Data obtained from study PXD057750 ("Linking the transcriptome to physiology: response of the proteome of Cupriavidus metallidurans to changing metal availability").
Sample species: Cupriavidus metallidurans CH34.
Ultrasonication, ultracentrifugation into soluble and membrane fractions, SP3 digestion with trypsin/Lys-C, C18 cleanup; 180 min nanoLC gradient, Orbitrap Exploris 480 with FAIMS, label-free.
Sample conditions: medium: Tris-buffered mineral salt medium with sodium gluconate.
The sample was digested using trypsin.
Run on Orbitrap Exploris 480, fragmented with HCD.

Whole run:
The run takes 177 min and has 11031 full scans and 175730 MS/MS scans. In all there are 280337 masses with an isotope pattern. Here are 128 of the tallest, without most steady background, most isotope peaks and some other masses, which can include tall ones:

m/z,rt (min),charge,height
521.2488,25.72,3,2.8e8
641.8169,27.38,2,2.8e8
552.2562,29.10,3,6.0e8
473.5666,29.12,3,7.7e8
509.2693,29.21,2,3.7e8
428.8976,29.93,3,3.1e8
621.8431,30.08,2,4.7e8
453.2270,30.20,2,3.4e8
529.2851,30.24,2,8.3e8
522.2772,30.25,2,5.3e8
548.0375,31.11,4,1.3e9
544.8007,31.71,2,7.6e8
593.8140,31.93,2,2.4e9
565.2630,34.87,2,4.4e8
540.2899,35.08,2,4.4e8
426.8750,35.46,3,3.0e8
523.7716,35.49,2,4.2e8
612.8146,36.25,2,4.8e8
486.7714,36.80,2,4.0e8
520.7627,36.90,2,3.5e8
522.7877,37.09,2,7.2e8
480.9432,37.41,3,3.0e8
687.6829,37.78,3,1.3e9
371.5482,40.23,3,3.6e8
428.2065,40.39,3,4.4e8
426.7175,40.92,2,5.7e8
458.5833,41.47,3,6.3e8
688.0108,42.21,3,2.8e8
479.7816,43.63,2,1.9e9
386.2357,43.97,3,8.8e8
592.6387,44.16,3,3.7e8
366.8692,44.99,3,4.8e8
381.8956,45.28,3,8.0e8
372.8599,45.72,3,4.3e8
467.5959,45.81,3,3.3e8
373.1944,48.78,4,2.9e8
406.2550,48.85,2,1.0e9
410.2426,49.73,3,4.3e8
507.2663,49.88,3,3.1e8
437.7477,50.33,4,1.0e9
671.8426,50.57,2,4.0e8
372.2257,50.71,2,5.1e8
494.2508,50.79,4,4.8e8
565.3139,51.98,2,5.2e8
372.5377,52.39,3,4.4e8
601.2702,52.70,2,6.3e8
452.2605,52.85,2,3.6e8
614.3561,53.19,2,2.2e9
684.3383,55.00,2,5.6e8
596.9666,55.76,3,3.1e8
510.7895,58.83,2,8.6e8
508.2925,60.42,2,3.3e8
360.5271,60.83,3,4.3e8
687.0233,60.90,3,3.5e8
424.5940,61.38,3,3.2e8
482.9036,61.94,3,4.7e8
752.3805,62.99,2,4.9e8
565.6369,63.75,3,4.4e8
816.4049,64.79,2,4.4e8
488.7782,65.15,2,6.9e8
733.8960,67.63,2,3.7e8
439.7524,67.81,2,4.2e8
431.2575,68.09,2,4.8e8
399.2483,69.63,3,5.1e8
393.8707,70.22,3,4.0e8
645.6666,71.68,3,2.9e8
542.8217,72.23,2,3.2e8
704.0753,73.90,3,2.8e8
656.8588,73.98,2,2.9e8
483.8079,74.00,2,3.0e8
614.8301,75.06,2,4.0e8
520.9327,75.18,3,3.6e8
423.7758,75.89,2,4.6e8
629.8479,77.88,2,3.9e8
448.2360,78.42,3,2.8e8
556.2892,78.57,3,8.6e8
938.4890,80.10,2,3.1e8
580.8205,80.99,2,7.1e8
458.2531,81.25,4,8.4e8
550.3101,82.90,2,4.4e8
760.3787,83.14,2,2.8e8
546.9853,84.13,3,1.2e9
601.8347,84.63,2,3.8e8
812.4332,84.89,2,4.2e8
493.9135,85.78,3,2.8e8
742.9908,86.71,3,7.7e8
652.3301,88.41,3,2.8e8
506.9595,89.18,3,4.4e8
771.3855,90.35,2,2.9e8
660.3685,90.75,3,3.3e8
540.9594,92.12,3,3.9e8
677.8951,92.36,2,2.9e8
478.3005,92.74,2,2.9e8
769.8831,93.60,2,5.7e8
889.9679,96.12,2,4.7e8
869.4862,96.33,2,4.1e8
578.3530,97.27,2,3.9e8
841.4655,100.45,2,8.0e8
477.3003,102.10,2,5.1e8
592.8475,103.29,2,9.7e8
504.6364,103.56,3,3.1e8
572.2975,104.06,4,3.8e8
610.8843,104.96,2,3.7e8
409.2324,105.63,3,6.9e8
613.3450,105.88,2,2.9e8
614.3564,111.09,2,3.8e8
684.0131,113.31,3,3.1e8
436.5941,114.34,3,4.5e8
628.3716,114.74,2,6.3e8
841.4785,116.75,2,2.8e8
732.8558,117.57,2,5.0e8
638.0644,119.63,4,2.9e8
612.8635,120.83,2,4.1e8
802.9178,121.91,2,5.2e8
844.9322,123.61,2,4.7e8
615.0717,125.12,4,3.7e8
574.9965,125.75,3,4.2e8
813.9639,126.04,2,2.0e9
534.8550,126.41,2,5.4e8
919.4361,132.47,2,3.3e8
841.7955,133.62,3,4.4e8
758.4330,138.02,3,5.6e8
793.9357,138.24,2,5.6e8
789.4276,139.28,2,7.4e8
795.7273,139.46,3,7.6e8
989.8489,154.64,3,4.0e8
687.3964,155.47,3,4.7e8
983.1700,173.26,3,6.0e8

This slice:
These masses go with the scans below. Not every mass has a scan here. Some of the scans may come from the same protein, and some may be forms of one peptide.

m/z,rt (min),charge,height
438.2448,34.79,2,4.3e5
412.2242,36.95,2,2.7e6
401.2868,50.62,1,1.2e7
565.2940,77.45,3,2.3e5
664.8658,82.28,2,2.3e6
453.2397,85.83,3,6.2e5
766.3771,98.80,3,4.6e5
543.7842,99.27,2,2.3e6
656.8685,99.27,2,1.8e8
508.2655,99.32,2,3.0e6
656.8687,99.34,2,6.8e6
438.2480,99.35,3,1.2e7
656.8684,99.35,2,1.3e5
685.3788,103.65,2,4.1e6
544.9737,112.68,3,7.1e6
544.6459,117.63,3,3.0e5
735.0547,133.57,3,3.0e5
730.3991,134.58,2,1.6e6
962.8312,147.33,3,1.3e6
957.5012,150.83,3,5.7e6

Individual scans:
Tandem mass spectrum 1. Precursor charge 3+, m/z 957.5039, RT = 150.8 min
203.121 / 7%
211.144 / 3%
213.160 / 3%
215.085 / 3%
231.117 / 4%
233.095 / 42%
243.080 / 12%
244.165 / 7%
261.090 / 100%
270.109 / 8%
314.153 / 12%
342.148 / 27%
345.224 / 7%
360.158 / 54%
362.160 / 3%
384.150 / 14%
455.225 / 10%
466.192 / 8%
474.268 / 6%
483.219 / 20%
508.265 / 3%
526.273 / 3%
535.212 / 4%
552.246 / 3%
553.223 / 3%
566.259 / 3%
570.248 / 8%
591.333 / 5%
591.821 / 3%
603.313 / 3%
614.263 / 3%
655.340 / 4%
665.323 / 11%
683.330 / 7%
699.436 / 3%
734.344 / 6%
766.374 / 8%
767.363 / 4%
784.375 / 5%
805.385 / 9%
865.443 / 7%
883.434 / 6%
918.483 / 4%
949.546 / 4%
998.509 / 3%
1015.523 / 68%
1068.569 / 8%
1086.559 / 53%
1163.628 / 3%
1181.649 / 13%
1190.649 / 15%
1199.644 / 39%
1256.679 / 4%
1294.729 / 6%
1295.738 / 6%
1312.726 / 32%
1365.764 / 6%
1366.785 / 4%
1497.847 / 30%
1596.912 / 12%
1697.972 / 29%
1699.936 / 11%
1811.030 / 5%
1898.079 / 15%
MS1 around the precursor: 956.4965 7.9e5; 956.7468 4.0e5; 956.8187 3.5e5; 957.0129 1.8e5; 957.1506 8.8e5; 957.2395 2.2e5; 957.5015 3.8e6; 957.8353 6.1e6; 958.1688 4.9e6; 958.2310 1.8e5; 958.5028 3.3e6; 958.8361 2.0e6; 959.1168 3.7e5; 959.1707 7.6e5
Peak annotations: y3 +GLR (345.224), y4 +E (474.268), y5 +E (603.313), y6 +M (734.344), y7 +A (805.385), y9 +PI (1015.523), y9^2 (508.265), y10 +A (1086.559), y11 +I (1199.644), y12 +L (1312.726), y13 +K(cam) (1497.847), y14 +V (1596.912), y15 +T (1697.972), y16 +I (1811.030), y17 +S (1898.079), y17^2 (949.546), y22^2 (1190.649), b2 +EM (261.090), b3 +V (360.158), y12-H2O (1294.729), b2-H2O (243.080), b3-H2O (342.148), a2 (233.095), MV-CO internal (203.121), PI internal (211.144), MV internal (231.117), PGD internal (270.109), PGDN internal (384.150), PGDNV internal (483.219), PGDNVS internal (570.248), y12-H2O 13C (1295.738)
Best hit: EMVMPGDNVSITVK(cam)LIAPIAMEEGLR, fairly high, 90%
From: Elongation factor Tu (tuf1, Q1LI13)

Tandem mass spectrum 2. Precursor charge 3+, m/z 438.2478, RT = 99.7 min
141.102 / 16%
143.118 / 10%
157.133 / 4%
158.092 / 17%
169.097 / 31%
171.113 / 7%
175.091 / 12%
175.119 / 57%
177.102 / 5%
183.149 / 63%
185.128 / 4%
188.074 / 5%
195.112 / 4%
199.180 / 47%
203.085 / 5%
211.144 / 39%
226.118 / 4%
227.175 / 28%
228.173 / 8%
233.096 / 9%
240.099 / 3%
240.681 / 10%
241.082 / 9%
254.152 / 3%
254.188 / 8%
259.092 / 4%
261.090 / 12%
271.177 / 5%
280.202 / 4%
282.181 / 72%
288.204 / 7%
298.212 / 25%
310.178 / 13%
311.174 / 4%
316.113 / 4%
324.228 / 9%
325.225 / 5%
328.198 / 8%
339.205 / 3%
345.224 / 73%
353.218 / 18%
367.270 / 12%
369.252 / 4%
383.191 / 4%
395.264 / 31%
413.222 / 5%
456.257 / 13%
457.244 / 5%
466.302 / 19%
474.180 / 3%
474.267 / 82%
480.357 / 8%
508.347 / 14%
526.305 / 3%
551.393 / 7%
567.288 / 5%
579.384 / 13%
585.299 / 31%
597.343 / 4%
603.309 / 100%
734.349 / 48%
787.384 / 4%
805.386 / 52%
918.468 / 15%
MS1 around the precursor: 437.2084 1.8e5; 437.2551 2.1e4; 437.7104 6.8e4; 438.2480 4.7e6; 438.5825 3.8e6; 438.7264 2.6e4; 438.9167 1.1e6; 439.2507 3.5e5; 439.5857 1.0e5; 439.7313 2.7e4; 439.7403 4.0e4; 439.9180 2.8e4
Against scan 1, this peptide measures about 1557.77 Da lighter. The peaks in common include that scan's y3, y4, y5, y6 and y7.
Peak annotations: y1 +R (175.119), y2 +L (288.204), y3 +G (345.224), y4 +E (474.267), y5 +E (603.309), y6 +M (734.349), y7 +A (805.386), y8 +I (918.468), b2 +LI (227.175), b3 +A (298.212), b4 +P (395.264), b5 +I (508.347), b6 +A (579.384), y1-NH3 (158.092), y2-NH3 (271.177), y3-NH3 (328.198), y4-H2O (456.257), y4-NH3 (457.244), y5-H2O (585.299), b3-H2O (280.202), a2 (199.180), a4 (367.270), a5 (480.357), a6 (551.393), AP-CO internal (141.102), GL-CO internal (143.118), IA-CO internal (157.133), AP internal (169.097), GL internal (171.113), AM-CO internal (175.091), PI-CO internal (183.149), IA internal (185.128), AM internal (203.085), PI internal (211.144), ME-CO internal (233.096), EE-H2O internal (241.082), EE internal (259.092), ME internal (261.090), IAP internal (282.181), EEG internal (316.113), APIA internal (353.218), PIAM internal (413.222)
Best hit: LIAPIAMEEGLR, high, 99%
From: Elongation factor Tu (tuf1, Q1LI13)

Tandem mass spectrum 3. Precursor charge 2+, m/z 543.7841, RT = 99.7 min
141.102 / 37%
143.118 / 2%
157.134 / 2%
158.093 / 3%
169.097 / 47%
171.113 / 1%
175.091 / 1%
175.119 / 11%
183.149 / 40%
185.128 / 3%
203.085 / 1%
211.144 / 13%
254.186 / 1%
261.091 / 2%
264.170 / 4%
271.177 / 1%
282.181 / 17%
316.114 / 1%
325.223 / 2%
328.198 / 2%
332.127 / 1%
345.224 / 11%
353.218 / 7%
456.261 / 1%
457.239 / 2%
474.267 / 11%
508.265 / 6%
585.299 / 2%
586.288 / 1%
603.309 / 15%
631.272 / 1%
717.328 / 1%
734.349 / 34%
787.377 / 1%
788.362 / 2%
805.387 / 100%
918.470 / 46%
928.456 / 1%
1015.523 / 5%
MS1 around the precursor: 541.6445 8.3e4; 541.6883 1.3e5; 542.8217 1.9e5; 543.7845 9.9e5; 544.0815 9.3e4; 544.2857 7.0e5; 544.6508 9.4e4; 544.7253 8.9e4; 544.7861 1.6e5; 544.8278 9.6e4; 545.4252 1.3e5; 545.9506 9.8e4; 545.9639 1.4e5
Compared with scan 2, the neutral mass is about 226.17 Da lighter. Recurring here: that scan's y1, y3, y4, y5, y6, y7 and y8. Moved by the same mass: scan 2's b4 to 169.097 (b2 here), b5 to 282.181 (b3 here), b6 to 353.218 (b4 here).
Peak annotations: y1 +R (175.119), y3 +GL (345.224), y4 +E (474.267), y5 +E (603.309), y6 +M (734.349), y7 +A (805.387), y8 +I (918.470), y9 +P (1015.523), y9^2 (508.265), b2 +AP (169.097), b3 +I (282.181), b4 +A (353.218), y1-NH3 (158.093), y2-NH3 (271.177), y3-NH3 (328.198), y4-H2O (456.261), y4-NH3 (457.239), y5-H2O (585.299), y5-NH3 (586.288), y6-NH3 (717.328), y7-H2O (787.377), y7-NH3 (788.362), b3-H2O (264.170), a2 (141.102), a3 (254.186), a4 (325.223), GL-CO internal (143.118), IA-CO internal (157.134), GL internal (171.113), AM-CO internal (175.091), PI-CO internal (183.149), IA internal (185.128), AM internal (203.085), PI internal (211.144), ME internal (261.091), EEG internal (316.114), AME internal (332.127)
Best hit: APIAMEEGLR, high, 99%
From: Elongation factor Tu (tuf1, Q1LI13)

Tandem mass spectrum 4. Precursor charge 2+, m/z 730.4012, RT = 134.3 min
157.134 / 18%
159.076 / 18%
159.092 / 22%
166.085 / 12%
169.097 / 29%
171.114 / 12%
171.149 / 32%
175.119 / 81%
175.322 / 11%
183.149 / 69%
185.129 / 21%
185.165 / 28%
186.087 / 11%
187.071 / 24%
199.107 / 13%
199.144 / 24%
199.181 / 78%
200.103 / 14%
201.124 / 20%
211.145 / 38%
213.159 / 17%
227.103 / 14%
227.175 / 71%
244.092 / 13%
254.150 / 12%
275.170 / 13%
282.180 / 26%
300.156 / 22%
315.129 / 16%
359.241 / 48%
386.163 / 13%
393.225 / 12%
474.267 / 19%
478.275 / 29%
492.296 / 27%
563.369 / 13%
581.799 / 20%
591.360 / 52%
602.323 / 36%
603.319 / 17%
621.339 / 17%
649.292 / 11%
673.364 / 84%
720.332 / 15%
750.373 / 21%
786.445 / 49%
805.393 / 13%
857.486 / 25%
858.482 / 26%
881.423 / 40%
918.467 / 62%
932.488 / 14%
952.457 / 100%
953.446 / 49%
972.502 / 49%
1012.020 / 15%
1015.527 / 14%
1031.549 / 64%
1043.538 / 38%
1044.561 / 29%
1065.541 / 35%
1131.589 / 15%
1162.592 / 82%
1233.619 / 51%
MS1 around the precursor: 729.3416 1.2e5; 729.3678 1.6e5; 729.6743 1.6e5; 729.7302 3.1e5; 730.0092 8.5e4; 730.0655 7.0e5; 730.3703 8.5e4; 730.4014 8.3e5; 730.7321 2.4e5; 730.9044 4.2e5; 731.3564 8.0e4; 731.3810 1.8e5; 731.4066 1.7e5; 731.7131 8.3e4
Against scan 2, the neutral mass is about 147.07 Da heavier. The peaks in common include that scan's b2. Moved by the same mass: scan 2's y3 to 492.296 (y4 here), y4 to 621.339 (y5 here), y5 to 750.373 (y6 here), y6 to 881.423 (y7 here), y7 to 952.457 (y8 here).
Peak annotations: y1 +F (166.085), y4 +GLR (492.296), y5 +E (621.339), y6 +E (750.373), y7 +M (881.423), y8 +A (952.457), y9 +I (1065.541), y10 +P (1162.592), y10^2 (581.799), y11 +A (1233.619), b2 +LI (227.175), y5-H2O (603.319), a2 (199.181), IAP internal (282.180), EGL internal (300.156)
Best hit: LIAPIAMEEGLRF, high, 99%
From: Elongation factor Tu (tuf1, Q1LI13)

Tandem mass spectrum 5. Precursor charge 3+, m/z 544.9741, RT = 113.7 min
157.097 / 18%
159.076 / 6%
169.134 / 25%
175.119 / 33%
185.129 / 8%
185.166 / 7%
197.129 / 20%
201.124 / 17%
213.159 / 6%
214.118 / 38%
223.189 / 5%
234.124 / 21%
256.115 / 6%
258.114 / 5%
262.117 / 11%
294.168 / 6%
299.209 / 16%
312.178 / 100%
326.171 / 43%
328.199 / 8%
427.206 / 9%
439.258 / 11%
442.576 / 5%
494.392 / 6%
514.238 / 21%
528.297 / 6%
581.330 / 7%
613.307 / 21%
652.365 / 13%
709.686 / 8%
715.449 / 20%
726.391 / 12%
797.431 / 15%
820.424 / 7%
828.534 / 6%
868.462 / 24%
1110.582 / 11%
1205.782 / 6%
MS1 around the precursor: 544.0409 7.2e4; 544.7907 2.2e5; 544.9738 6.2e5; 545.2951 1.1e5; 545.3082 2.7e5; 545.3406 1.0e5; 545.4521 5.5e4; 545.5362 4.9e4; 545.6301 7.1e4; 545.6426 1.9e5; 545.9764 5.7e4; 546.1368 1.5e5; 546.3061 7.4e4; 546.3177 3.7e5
Peak annotations: y1 +R (175.119), y2 +H (312.178), y3 +N(deam) (427.206), y4 +S (514.238), y5 +V (613.307), y6 +I (726.391), y7 +A (797.431), y8 +A (868.462), y10 +EI (1110.582), b2 +VG (157.097), b3 +G (214.118), b7 (652.365), y2-H2O (294.168), PV-CO internal (169.134), IA internal (185.129), IV-CO internal (185.166), PV internal (197.129), IV internal (213.159), PVE internal (326.171), LPVE internal (439.258), PVEIAA internal (581.330)
Best hit: VGGLPVEIAAIVSN(deam)HR, high, 99%
From: Formyltetrahydrofolate deformylase (purU, Q1LL61)

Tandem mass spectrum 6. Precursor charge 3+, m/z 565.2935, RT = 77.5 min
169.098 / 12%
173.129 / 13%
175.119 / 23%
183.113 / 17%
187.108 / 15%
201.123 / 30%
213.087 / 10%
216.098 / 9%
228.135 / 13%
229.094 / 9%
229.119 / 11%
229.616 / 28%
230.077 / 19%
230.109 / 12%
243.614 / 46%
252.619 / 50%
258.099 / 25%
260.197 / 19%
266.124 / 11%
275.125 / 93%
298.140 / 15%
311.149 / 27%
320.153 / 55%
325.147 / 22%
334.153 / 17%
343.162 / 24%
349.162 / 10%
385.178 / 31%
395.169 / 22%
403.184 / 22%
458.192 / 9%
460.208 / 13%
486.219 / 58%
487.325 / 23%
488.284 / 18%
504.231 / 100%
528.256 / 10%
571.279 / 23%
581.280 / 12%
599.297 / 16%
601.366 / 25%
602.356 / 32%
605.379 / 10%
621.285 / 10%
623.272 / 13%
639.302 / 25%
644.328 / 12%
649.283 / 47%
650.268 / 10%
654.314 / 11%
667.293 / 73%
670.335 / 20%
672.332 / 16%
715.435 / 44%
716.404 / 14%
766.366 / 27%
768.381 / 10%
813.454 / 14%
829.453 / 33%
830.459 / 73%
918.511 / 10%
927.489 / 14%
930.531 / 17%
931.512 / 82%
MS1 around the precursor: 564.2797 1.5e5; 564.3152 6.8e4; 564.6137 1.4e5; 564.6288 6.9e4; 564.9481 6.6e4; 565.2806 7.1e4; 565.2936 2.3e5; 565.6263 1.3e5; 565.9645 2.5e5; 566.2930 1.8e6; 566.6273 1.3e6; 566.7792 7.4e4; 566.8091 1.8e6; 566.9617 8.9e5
Peak annotations: y1 +R (175.119), y4 +AEL (488.284), y5 +L (601.366), y6 +D (716.404), y7 +P (813.454), y9 +GG (927.489), b4 (528.256), b5 +A (599.297), b6 +A (670.335), b5-H2O (581.280)
Best hit: (cam)-VHFSAAPGGPDLAELR, very low, 25%; alternatively VH(cam)FSAAPGGPDLAELR, very low, 10%; alternatively something else, medium, 65%
From: Formyltetrahydrofolate deformylase (purU, Q1LL61), if the peptide is right

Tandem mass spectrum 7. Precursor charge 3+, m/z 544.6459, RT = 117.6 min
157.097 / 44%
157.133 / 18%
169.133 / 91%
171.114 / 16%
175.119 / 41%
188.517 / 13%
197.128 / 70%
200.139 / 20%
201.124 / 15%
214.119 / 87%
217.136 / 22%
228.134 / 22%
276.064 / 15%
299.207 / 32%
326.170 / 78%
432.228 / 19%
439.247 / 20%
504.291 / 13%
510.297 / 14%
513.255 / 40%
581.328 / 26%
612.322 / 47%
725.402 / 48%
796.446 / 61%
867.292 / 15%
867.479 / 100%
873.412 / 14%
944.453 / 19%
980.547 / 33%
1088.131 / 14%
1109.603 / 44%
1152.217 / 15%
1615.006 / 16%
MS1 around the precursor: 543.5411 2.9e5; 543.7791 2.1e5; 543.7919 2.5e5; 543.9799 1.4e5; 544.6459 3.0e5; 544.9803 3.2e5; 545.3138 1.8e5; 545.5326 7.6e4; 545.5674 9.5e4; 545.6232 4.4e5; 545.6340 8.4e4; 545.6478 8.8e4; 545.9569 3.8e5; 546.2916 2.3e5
Relative to scan 5, the neutral mass is about 0.98 Da lighter. Recurring here: that scan's b2, b3 and y1. Shifted by that mass: scan 5's y4 to 513.255, y5 to 612.322, y6 to 725.402, y7 to 796.446, y8 to 867.479.
Peak annotations: y1 +R (175.119), y4 +SNH (513.255), y5 +V (612.322), y6 +I (725.402), y7 +A (796.446), y8 +A (867.479), y9 +I (980.547), y10 +E (1109.603), b2 +VG (157.097), b3 +G (214.119), PV-CO internal (169.133), GL internal (171.114), PV internal (197.128), GGL internal (228.134), PVE internal (326.170), PVEIAA internal (581.328)
Best hit: VGGLPVEIAAIVSNHR, high, 99%
From: Formyltetrahydrofolate deformylase (purU, Q1LL61)

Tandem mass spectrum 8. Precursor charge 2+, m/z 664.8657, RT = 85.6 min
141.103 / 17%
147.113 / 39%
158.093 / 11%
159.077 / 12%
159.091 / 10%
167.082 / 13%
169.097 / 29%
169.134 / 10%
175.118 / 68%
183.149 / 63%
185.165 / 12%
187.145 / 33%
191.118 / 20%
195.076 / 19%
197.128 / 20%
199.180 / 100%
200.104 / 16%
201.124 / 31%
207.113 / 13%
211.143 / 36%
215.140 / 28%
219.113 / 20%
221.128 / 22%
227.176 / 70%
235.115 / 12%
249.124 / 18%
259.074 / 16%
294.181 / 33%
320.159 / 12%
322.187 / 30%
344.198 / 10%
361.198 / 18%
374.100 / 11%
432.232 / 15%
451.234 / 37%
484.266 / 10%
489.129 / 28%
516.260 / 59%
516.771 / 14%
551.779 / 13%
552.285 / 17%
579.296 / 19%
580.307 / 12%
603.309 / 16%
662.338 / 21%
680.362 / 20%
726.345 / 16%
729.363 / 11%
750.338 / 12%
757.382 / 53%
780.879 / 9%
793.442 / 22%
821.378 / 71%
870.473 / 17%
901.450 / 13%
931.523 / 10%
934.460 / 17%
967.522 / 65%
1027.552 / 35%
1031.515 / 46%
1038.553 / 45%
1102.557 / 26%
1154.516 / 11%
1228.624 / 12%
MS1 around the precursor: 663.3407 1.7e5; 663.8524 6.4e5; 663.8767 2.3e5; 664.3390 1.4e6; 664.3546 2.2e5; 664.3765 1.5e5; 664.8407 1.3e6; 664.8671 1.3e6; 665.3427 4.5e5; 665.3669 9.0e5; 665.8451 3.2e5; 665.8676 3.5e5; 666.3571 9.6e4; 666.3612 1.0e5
Relative to scan 2, this peptide measures about 16.00 Da heavier. The peaks in common include that scan's b2, y1 and y5. Shifted by that mass: that scan's y6 to 750.338, y7 to 821.378, y8 to 934.460.
Peak annotations: y1 +R (175.118), y5 (603.309), y6 +M(ox) (750.338), y7 +A (821.378), y8 +I (934.460), y9 +P (1031.515), y9^2 (516.260), y10 +A (1102.557), y10^2 (551.779), b2 +LI (227.176), y1-NH3 (158.093), y7-CH4SO (757.382), y9-CH4SO (967.522), y10-CH4SO (1038.553), a2 (199.180), y10^2 13C (552.285)
Best hit: LIAPIAM(ox)EEGLR, high, 99%
From: Elongation factor Tu (tuf1, Q1LI13)

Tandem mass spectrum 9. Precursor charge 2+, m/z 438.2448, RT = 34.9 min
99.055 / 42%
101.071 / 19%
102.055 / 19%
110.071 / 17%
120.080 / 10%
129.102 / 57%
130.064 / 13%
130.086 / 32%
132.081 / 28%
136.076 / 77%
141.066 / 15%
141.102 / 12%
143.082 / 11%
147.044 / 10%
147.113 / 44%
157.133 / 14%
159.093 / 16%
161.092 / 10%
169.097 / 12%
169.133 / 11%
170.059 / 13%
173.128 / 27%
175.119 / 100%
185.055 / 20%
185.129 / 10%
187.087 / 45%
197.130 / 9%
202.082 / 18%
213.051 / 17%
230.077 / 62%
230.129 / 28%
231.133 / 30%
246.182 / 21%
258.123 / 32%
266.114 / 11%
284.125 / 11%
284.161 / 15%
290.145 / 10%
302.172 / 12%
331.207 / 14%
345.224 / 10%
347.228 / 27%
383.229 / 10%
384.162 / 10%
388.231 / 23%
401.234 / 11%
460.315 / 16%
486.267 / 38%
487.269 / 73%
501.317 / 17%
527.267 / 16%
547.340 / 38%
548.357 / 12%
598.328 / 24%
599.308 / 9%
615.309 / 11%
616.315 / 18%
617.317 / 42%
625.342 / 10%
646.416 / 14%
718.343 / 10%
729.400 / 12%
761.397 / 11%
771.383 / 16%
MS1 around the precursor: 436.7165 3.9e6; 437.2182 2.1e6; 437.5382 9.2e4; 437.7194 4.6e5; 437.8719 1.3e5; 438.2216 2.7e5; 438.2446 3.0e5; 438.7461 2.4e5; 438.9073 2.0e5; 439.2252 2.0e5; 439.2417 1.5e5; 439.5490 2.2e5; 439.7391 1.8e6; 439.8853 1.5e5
Peak annotations: y1 +K (147.113), y2 +V (246.182), y3 +T (347.228), y4 +I (460.315), y5 +S (547.340), y6 +V (646.416), b2 +DN (230.077), y1-H2O (129.102), y1-NH3 (130.086), b2-NH3 (213.051), a2 (202.082)
Best hit: DNVSITVK, high, 99%
From: Elongation factor Tu (tuf1, Q1LI13)

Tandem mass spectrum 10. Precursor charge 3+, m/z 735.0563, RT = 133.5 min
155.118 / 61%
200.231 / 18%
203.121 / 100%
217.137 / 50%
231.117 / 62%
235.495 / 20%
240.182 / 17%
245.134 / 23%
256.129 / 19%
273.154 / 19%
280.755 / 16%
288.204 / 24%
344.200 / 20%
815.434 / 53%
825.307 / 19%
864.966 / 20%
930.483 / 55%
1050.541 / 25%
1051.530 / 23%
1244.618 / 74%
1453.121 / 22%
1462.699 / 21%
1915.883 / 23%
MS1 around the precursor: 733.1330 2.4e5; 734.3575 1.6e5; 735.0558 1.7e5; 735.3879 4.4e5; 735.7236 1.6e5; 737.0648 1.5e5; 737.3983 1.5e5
Peak annotations: y8 (1050.541), y10 +GH (1244.618), y13^2 +SK(cam)I (815.434), y14^2 +V (864.966), y15^2 +M (930.483), b2 +VM (231.117), b3 +I (344.200), a2 (203.121), MI-CO internal (217.137), MI internal (245.134), SK(cam) internal (273.154)
Best hit: VMIMVSK(cam)IGHC(cam)LNDLLFR, very low, 35%; alternatively something else, medium, 65%
From: Formyltetrahydrofolate deformylase (purU, Q1LL61), if the peptide is right

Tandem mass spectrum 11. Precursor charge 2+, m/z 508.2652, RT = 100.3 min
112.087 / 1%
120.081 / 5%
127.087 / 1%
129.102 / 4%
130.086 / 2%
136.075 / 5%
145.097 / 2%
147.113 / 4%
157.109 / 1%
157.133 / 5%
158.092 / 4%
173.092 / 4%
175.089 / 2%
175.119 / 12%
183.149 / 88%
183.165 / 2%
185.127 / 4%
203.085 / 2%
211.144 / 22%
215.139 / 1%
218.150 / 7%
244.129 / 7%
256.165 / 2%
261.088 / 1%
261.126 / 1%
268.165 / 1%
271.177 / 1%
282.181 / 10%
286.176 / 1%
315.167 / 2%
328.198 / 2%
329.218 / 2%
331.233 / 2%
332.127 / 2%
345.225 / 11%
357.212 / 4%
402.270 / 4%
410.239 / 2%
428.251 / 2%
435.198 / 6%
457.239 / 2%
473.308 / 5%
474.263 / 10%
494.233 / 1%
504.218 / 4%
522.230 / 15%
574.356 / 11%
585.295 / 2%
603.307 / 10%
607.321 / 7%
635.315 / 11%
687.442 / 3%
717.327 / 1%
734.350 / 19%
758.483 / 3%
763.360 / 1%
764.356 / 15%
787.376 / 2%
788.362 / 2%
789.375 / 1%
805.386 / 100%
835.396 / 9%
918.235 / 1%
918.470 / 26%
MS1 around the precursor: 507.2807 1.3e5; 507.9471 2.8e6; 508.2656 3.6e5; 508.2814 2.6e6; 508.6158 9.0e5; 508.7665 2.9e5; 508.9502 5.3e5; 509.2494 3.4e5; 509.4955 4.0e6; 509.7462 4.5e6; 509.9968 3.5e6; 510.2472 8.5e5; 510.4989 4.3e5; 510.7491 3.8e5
Relative to scan 3, this peptide measures about 71.04 Da lighter. Recurring here: that scan's y1, y3, y4, y5, y6, y7 and y8. Moved by the same mass: scan 3's b3 to 211.144 (b2 here), b4 to 282.181 (b3 here).
Peak annotations: y1 +R (175.119), y3 +GL (345.225), y4 +E (474.263), y5 +E (603.307), y6 +M (734.350), y7 +A (805.386), y8 +I (918.470), b2 +PI (211.144), b3 +A (282.181), y1-H2O (157.109), y1-NH3 (158.092), y2-NH3 (271.177), y3-NH3 (328.198), y4-NH3 (457.239), y5-H2O (585.295), y6-NH3 (717.327), y7-H2O (787.376), y7-NH3 (788.362), a2 (183.149), IA-CO internal (157.133), AM-CO internal (175.089), IA internal (185.127), AM internal (203.085), ME internal (261.088), AME internal (332.127), imm(R-NH3) (112.087)
Best hit: PIAMEEGLR, high, 99%
From: Elongation factor Tu (tuf1, Q1LI13)

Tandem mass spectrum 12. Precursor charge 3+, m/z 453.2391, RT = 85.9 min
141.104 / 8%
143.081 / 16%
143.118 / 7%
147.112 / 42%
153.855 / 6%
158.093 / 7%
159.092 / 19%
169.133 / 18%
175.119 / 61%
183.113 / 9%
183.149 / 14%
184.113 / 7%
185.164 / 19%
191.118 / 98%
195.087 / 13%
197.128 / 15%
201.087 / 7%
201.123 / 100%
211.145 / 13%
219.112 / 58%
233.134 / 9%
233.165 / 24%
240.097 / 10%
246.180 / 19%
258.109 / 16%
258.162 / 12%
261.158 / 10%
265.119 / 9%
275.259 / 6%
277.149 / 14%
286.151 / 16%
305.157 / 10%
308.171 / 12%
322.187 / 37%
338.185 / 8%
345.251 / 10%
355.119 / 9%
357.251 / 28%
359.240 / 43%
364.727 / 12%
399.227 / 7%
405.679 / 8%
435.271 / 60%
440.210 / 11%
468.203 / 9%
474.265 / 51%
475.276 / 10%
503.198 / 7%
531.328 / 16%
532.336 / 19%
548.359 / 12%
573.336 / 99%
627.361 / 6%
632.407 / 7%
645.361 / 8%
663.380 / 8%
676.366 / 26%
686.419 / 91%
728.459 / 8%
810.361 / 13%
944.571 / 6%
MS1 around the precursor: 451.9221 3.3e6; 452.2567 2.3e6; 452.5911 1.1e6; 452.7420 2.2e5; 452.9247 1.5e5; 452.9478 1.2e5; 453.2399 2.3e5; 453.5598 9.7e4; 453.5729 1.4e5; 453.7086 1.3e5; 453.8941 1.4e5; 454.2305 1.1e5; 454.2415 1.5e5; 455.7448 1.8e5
Peak annotations: y1 +R (175.119), y2 +F (322.187), y3 +L (435.271), y4 +L (548.359), y5 +D (663.380), b3 +IGH (308.171), b4 +C(cam) (468.203), b7 +LND (810.361), b7^2 (405.679), y1-NH3 (158.093), y2-NH3 (305.157), y4-NH3 (531.328), y5-H2O (645.361), a2 (143.118), a4 (440.210), GHC(cam) internal (355.119)
Best hit: IGHC(cam)LNDLLFR, high, 99%
From: Formyltetrahydrofolate deformylase (purU, Q1LL61)

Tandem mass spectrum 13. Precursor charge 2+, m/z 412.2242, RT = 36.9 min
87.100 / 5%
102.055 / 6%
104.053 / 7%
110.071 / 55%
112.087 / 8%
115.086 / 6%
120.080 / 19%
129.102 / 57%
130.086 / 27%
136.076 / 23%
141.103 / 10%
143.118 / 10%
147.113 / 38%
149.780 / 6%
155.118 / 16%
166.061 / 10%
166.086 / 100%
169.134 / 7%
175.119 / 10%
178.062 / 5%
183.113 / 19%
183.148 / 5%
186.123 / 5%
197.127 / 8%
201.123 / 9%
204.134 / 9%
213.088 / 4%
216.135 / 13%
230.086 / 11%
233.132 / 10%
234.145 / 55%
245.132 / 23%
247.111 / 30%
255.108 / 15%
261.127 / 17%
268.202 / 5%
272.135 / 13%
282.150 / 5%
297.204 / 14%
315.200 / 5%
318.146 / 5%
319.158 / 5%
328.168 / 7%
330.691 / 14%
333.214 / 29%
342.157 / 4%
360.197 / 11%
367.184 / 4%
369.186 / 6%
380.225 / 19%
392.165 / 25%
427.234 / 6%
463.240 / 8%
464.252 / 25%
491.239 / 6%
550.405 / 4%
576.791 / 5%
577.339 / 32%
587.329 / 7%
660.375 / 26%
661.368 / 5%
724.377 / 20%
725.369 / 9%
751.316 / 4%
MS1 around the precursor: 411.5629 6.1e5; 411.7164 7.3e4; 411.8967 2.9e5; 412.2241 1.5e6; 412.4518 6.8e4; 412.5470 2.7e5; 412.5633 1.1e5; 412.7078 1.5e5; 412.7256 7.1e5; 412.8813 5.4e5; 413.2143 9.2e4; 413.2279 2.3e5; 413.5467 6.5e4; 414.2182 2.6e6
Peak annotations: y1 +K (147.113), y2 +S (234.145), y3 +V (333.214), y4 +M (464.252), y5 +I (577.339), y6 +M(ox) (724.377), b2 +VM(ox) (247.111), b3 +I (360.197), b4 +M (491.239), y1-H2O (129.102), y1-NH3 (130.086), y2-H2O (216.135), y3-H2O (315.200), y6-CH4SO (660.375), b2-CH4SO (183.113), b4-CH4SO (427.234), a4 (463.240), precursor-CH4SO^2 (380.225), MVS internal (318.146), M(ox)IM internal (392.165), imm(M) (104.053)
Best hit: VM(ox)IMVSK, high, 99%
From: Formyltetrahydrofolate deformylase (purU, Q1LL61)

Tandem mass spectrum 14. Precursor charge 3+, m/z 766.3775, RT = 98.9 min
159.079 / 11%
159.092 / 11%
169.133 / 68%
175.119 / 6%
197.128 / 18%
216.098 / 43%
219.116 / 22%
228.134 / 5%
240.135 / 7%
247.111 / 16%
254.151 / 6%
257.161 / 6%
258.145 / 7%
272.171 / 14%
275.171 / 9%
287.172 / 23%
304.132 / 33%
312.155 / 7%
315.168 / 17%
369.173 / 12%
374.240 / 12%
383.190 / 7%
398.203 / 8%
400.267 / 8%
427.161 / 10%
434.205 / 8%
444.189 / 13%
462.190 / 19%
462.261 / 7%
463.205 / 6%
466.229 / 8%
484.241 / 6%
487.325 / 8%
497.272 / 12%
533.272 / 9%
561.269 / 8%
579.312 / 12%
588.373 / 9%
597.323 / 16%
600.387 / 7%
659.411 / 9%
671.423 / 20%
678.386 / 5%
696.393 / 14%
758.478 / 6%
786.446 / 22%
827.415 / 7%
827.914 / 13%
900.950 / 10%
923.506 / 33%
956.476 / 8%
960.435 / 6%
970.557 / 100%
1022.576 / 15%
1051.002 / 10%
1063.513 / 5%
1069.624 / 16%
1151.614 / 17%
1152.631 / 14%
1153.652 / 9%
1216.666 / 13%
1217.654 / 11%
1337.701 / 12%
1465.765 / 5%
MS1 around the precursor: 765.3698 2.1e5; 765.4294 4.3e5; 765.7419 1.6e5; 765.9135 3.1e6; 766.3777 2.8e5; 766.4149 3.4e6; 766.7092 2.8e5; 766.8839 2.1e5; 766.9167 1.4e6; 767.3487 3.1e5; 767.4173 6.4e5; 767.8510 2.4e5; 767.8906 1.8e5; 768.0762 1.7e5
Peak annotations: y1 +R (175.119), y2 +P (272.171), y3 +K (400.267), y5 +TV (600.387), y6 +A (671.423), y7 +D (786.446), y8 +H (923.506), y8^2 (462.261), y9 +V (1022.576), y10 +E (1151.614), y11 +W (1337.701), y12 +Q (1465.765), y14^2 +GM (827.415), y15^2 +F (900.950), y18^2 +GDQ (1051.002), b2 +PV (197.128), b3 +G (254.151), b4 +D (369.173), b9 (960.435), y16-NH3^2 (956.476), a2 (169.133), QWE internal (444.189), imm(W) (159.092), y14^2 13C (827.914)
Best hit: PVGDQFGMQWEVHDATVKPR, high, 99%
From: Formyltetrahydrofolate deformylase (purU, Q1LL61)

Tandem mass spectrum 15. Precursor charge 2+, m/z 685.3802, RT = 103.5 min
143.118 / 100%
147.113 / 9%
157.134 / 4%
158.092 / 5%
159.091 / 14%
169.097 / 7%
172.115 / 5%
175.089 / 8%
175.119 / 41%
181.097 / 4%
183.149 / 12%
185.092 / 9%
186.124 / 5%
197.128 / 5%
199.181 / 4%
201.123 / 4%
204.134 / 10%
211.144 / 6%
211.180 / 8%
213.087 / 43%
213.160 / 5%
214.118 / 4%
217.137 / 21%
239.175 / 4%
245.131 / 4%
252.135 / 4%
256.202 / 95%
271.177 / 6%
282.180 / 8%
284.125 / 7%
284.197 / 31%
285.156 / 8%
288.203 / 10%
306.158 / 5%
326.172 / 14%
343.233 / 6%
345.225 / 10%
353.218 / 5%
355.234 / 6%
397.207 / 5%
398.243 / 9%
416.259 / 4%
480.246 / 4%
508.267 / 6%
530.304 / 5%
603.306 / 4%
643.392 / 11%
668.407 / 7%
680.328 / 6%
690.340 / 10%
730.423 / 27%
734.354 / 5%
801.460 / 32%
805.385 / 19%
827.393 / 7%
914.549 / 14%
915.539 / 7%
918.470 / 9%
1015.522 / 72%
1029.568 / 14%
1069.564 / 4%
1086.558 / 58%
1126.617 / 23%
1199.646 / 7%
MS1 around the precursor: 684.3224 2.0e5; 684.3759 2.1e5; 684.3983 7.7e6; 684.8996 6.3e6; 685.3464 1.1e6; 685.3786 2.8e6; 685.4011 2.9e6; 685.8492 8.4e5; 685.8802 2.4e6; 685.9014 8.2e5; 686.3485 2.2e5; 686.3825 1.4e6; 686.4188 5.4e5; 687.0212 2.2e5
Relative to scan 2, this peptide measures about 57.02 Da heavier. Shared peaks include scan 2's y1, y2, y3, y5, y6, y7 and y8. Moved by the same mass: that scan's b2 to 284.197, b3 to 355.234.
Peak annotations: y1 +R (175.119), y2 +L (288.203), y3 +G (345.225), y5 +EE (603.306), y6 +M (734.354), y7 +A (805.385), y8 +I (918.470), y9 +P (1015.522), y9^2 (508.267), y10 +A (1086.558), y11 +I (1199.646), b2 +(cam)-LI (284.197), b3 +A (355.234), y1-NH3 (158.092), y2-NH3 (271.177), a1 (143.118), a2 (256.202), AP internal (169.097), PI-CO internal (183.149), PI internal (211.144), IAP internal (282.180), APIA internal (353.218)
Best hit: (cam)-LIAPIAMEEGLR, medium, 80%; alternatively something else, very low, 20%
From: Elongation factor Tu (tuf1, Q1LI13), if the peptide is right

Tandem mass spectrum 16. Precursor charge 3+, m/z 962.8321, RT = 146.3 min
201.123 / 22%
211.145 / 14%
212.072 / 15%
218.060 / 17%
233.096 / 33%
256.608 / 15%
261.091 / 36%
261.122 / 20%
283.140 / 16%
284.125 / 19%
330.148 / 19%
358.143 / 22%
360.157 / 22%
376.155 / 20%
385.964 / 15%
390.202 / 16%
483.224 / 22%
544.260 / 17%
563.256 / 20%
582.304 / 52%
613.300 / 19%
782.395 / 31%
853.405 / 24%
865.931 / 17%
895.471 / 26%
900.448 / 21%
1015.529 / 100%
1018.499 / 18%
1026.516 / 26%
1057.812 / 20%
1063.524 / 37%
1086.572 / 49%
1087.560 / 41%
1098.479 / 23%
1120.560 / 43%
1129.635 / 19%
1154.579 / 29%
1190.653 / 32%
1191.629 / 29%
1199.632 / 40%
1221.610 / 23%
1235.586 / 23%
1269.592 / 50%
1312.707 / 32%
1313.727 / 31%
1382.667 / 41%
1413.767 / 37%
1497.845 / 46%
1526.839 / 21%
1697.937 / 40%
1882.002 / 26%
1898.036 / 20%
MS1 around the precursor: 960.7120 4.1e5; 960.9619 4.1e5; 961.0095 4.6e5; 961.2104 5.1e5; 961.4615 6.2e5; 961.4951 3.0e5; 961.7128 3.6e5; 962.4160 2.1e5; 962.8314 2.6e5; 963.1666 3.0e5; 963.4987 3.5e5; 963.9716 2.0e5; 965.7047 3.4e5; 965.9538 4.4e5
Peak annotations: y9 (1015.529), y10 +A (1086.572), y11 +I (1199.632), y12 +L (1312.707), y13 +K(cam) (1497.845), y15 +TV (1697.937), y22^2 (1190.653), b3 +EM(ox)V (376.155), y8-H2O (900.448), b3-H2O (358.143), PGDNV internal (483.224)
Best hit: EM(ox)VMPGDNVSITVK(cam)LIAPIAMEEGLR, very low, 20%; alternatively EMVM(ox)PGDNVSITVK(cam)LIAPIAMEEGLR, very low, 15%; alternatively something else, medium, 65%
From: Elongation factor Tu (tuf1, Q1LI13), if the peptide is right

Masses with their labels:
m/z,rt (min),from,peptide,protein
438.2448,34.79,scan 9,DNVSITVK,tuf1
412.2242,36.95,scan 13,VM(ox)IMVSK,purU
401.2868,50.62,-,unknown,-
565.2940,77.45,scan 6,(cam)-VHFSAAPGGPDLAELR (only a guess),"purU, if the peptide is right"
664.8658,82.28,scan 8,LIAPIAM(ox)EEGLR,tuf1
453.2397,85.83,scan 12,IGHC(cam)LNDLLFR,purU
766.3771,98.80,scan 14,PVGDQFGMQWEVHDATVKPR,purU
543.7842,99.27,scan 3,APIAMEEGLR,tuf1
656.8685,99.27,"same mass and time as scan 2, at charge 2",LIAPIAMEEGLR,tuf1
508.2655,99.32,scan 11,PIAMEEGLR,tuf1
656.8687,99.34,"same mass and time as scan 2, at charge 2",LIAPIAMEEGLR,tuf1
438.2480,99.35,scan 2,LIAPIAMEEGLR,tuf1
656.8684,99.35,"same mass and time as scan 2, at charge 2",LIAPIAMEEGLR,tuf1
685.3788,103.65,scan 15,(cam)-LIAPIAMEEGLR (uncertain),"tuf1, if the peptide is right"
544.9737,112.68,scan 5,VGGLPVEIAAIVSN(deam)HR,purU
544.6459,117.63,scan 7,VGGLPVEIAAIVSNHR,purU
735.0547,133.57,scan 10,VMIMVSK(cam)IGHC(cam)LNDLLFR (only a guess),"purU, if the peptide is right"
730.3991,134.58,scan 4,LIAPIAMEEGLRF,tuf1
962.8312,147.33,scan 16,EM(ox)VMPGDNVSITVK(cam)LIAPIAMEEGLR (only a guess),"tuf1, if the peptide is right"
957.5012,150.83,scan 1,EMVMPGDNVSITVK(cam)LIAPIAMEEGLR,tuf1

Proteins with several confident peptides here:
- Scans 1, 2, 3, 4, 8, 9 and 11: 6 peptides of Elongation factor Tu (tuf1, Q1LI13). These scans cover residues 351-377 of its 396 residues. Scans 15 and 16 may belong here too.
- Scans 5, 7, 12, 13 and 14: 4 peptides of Formyltetrahydrofolate deformylase (purU, Q1LL61). These scans cover residues 71-108 and 111-126 of its 288 residues. Scans 6 and 10 may belong here too.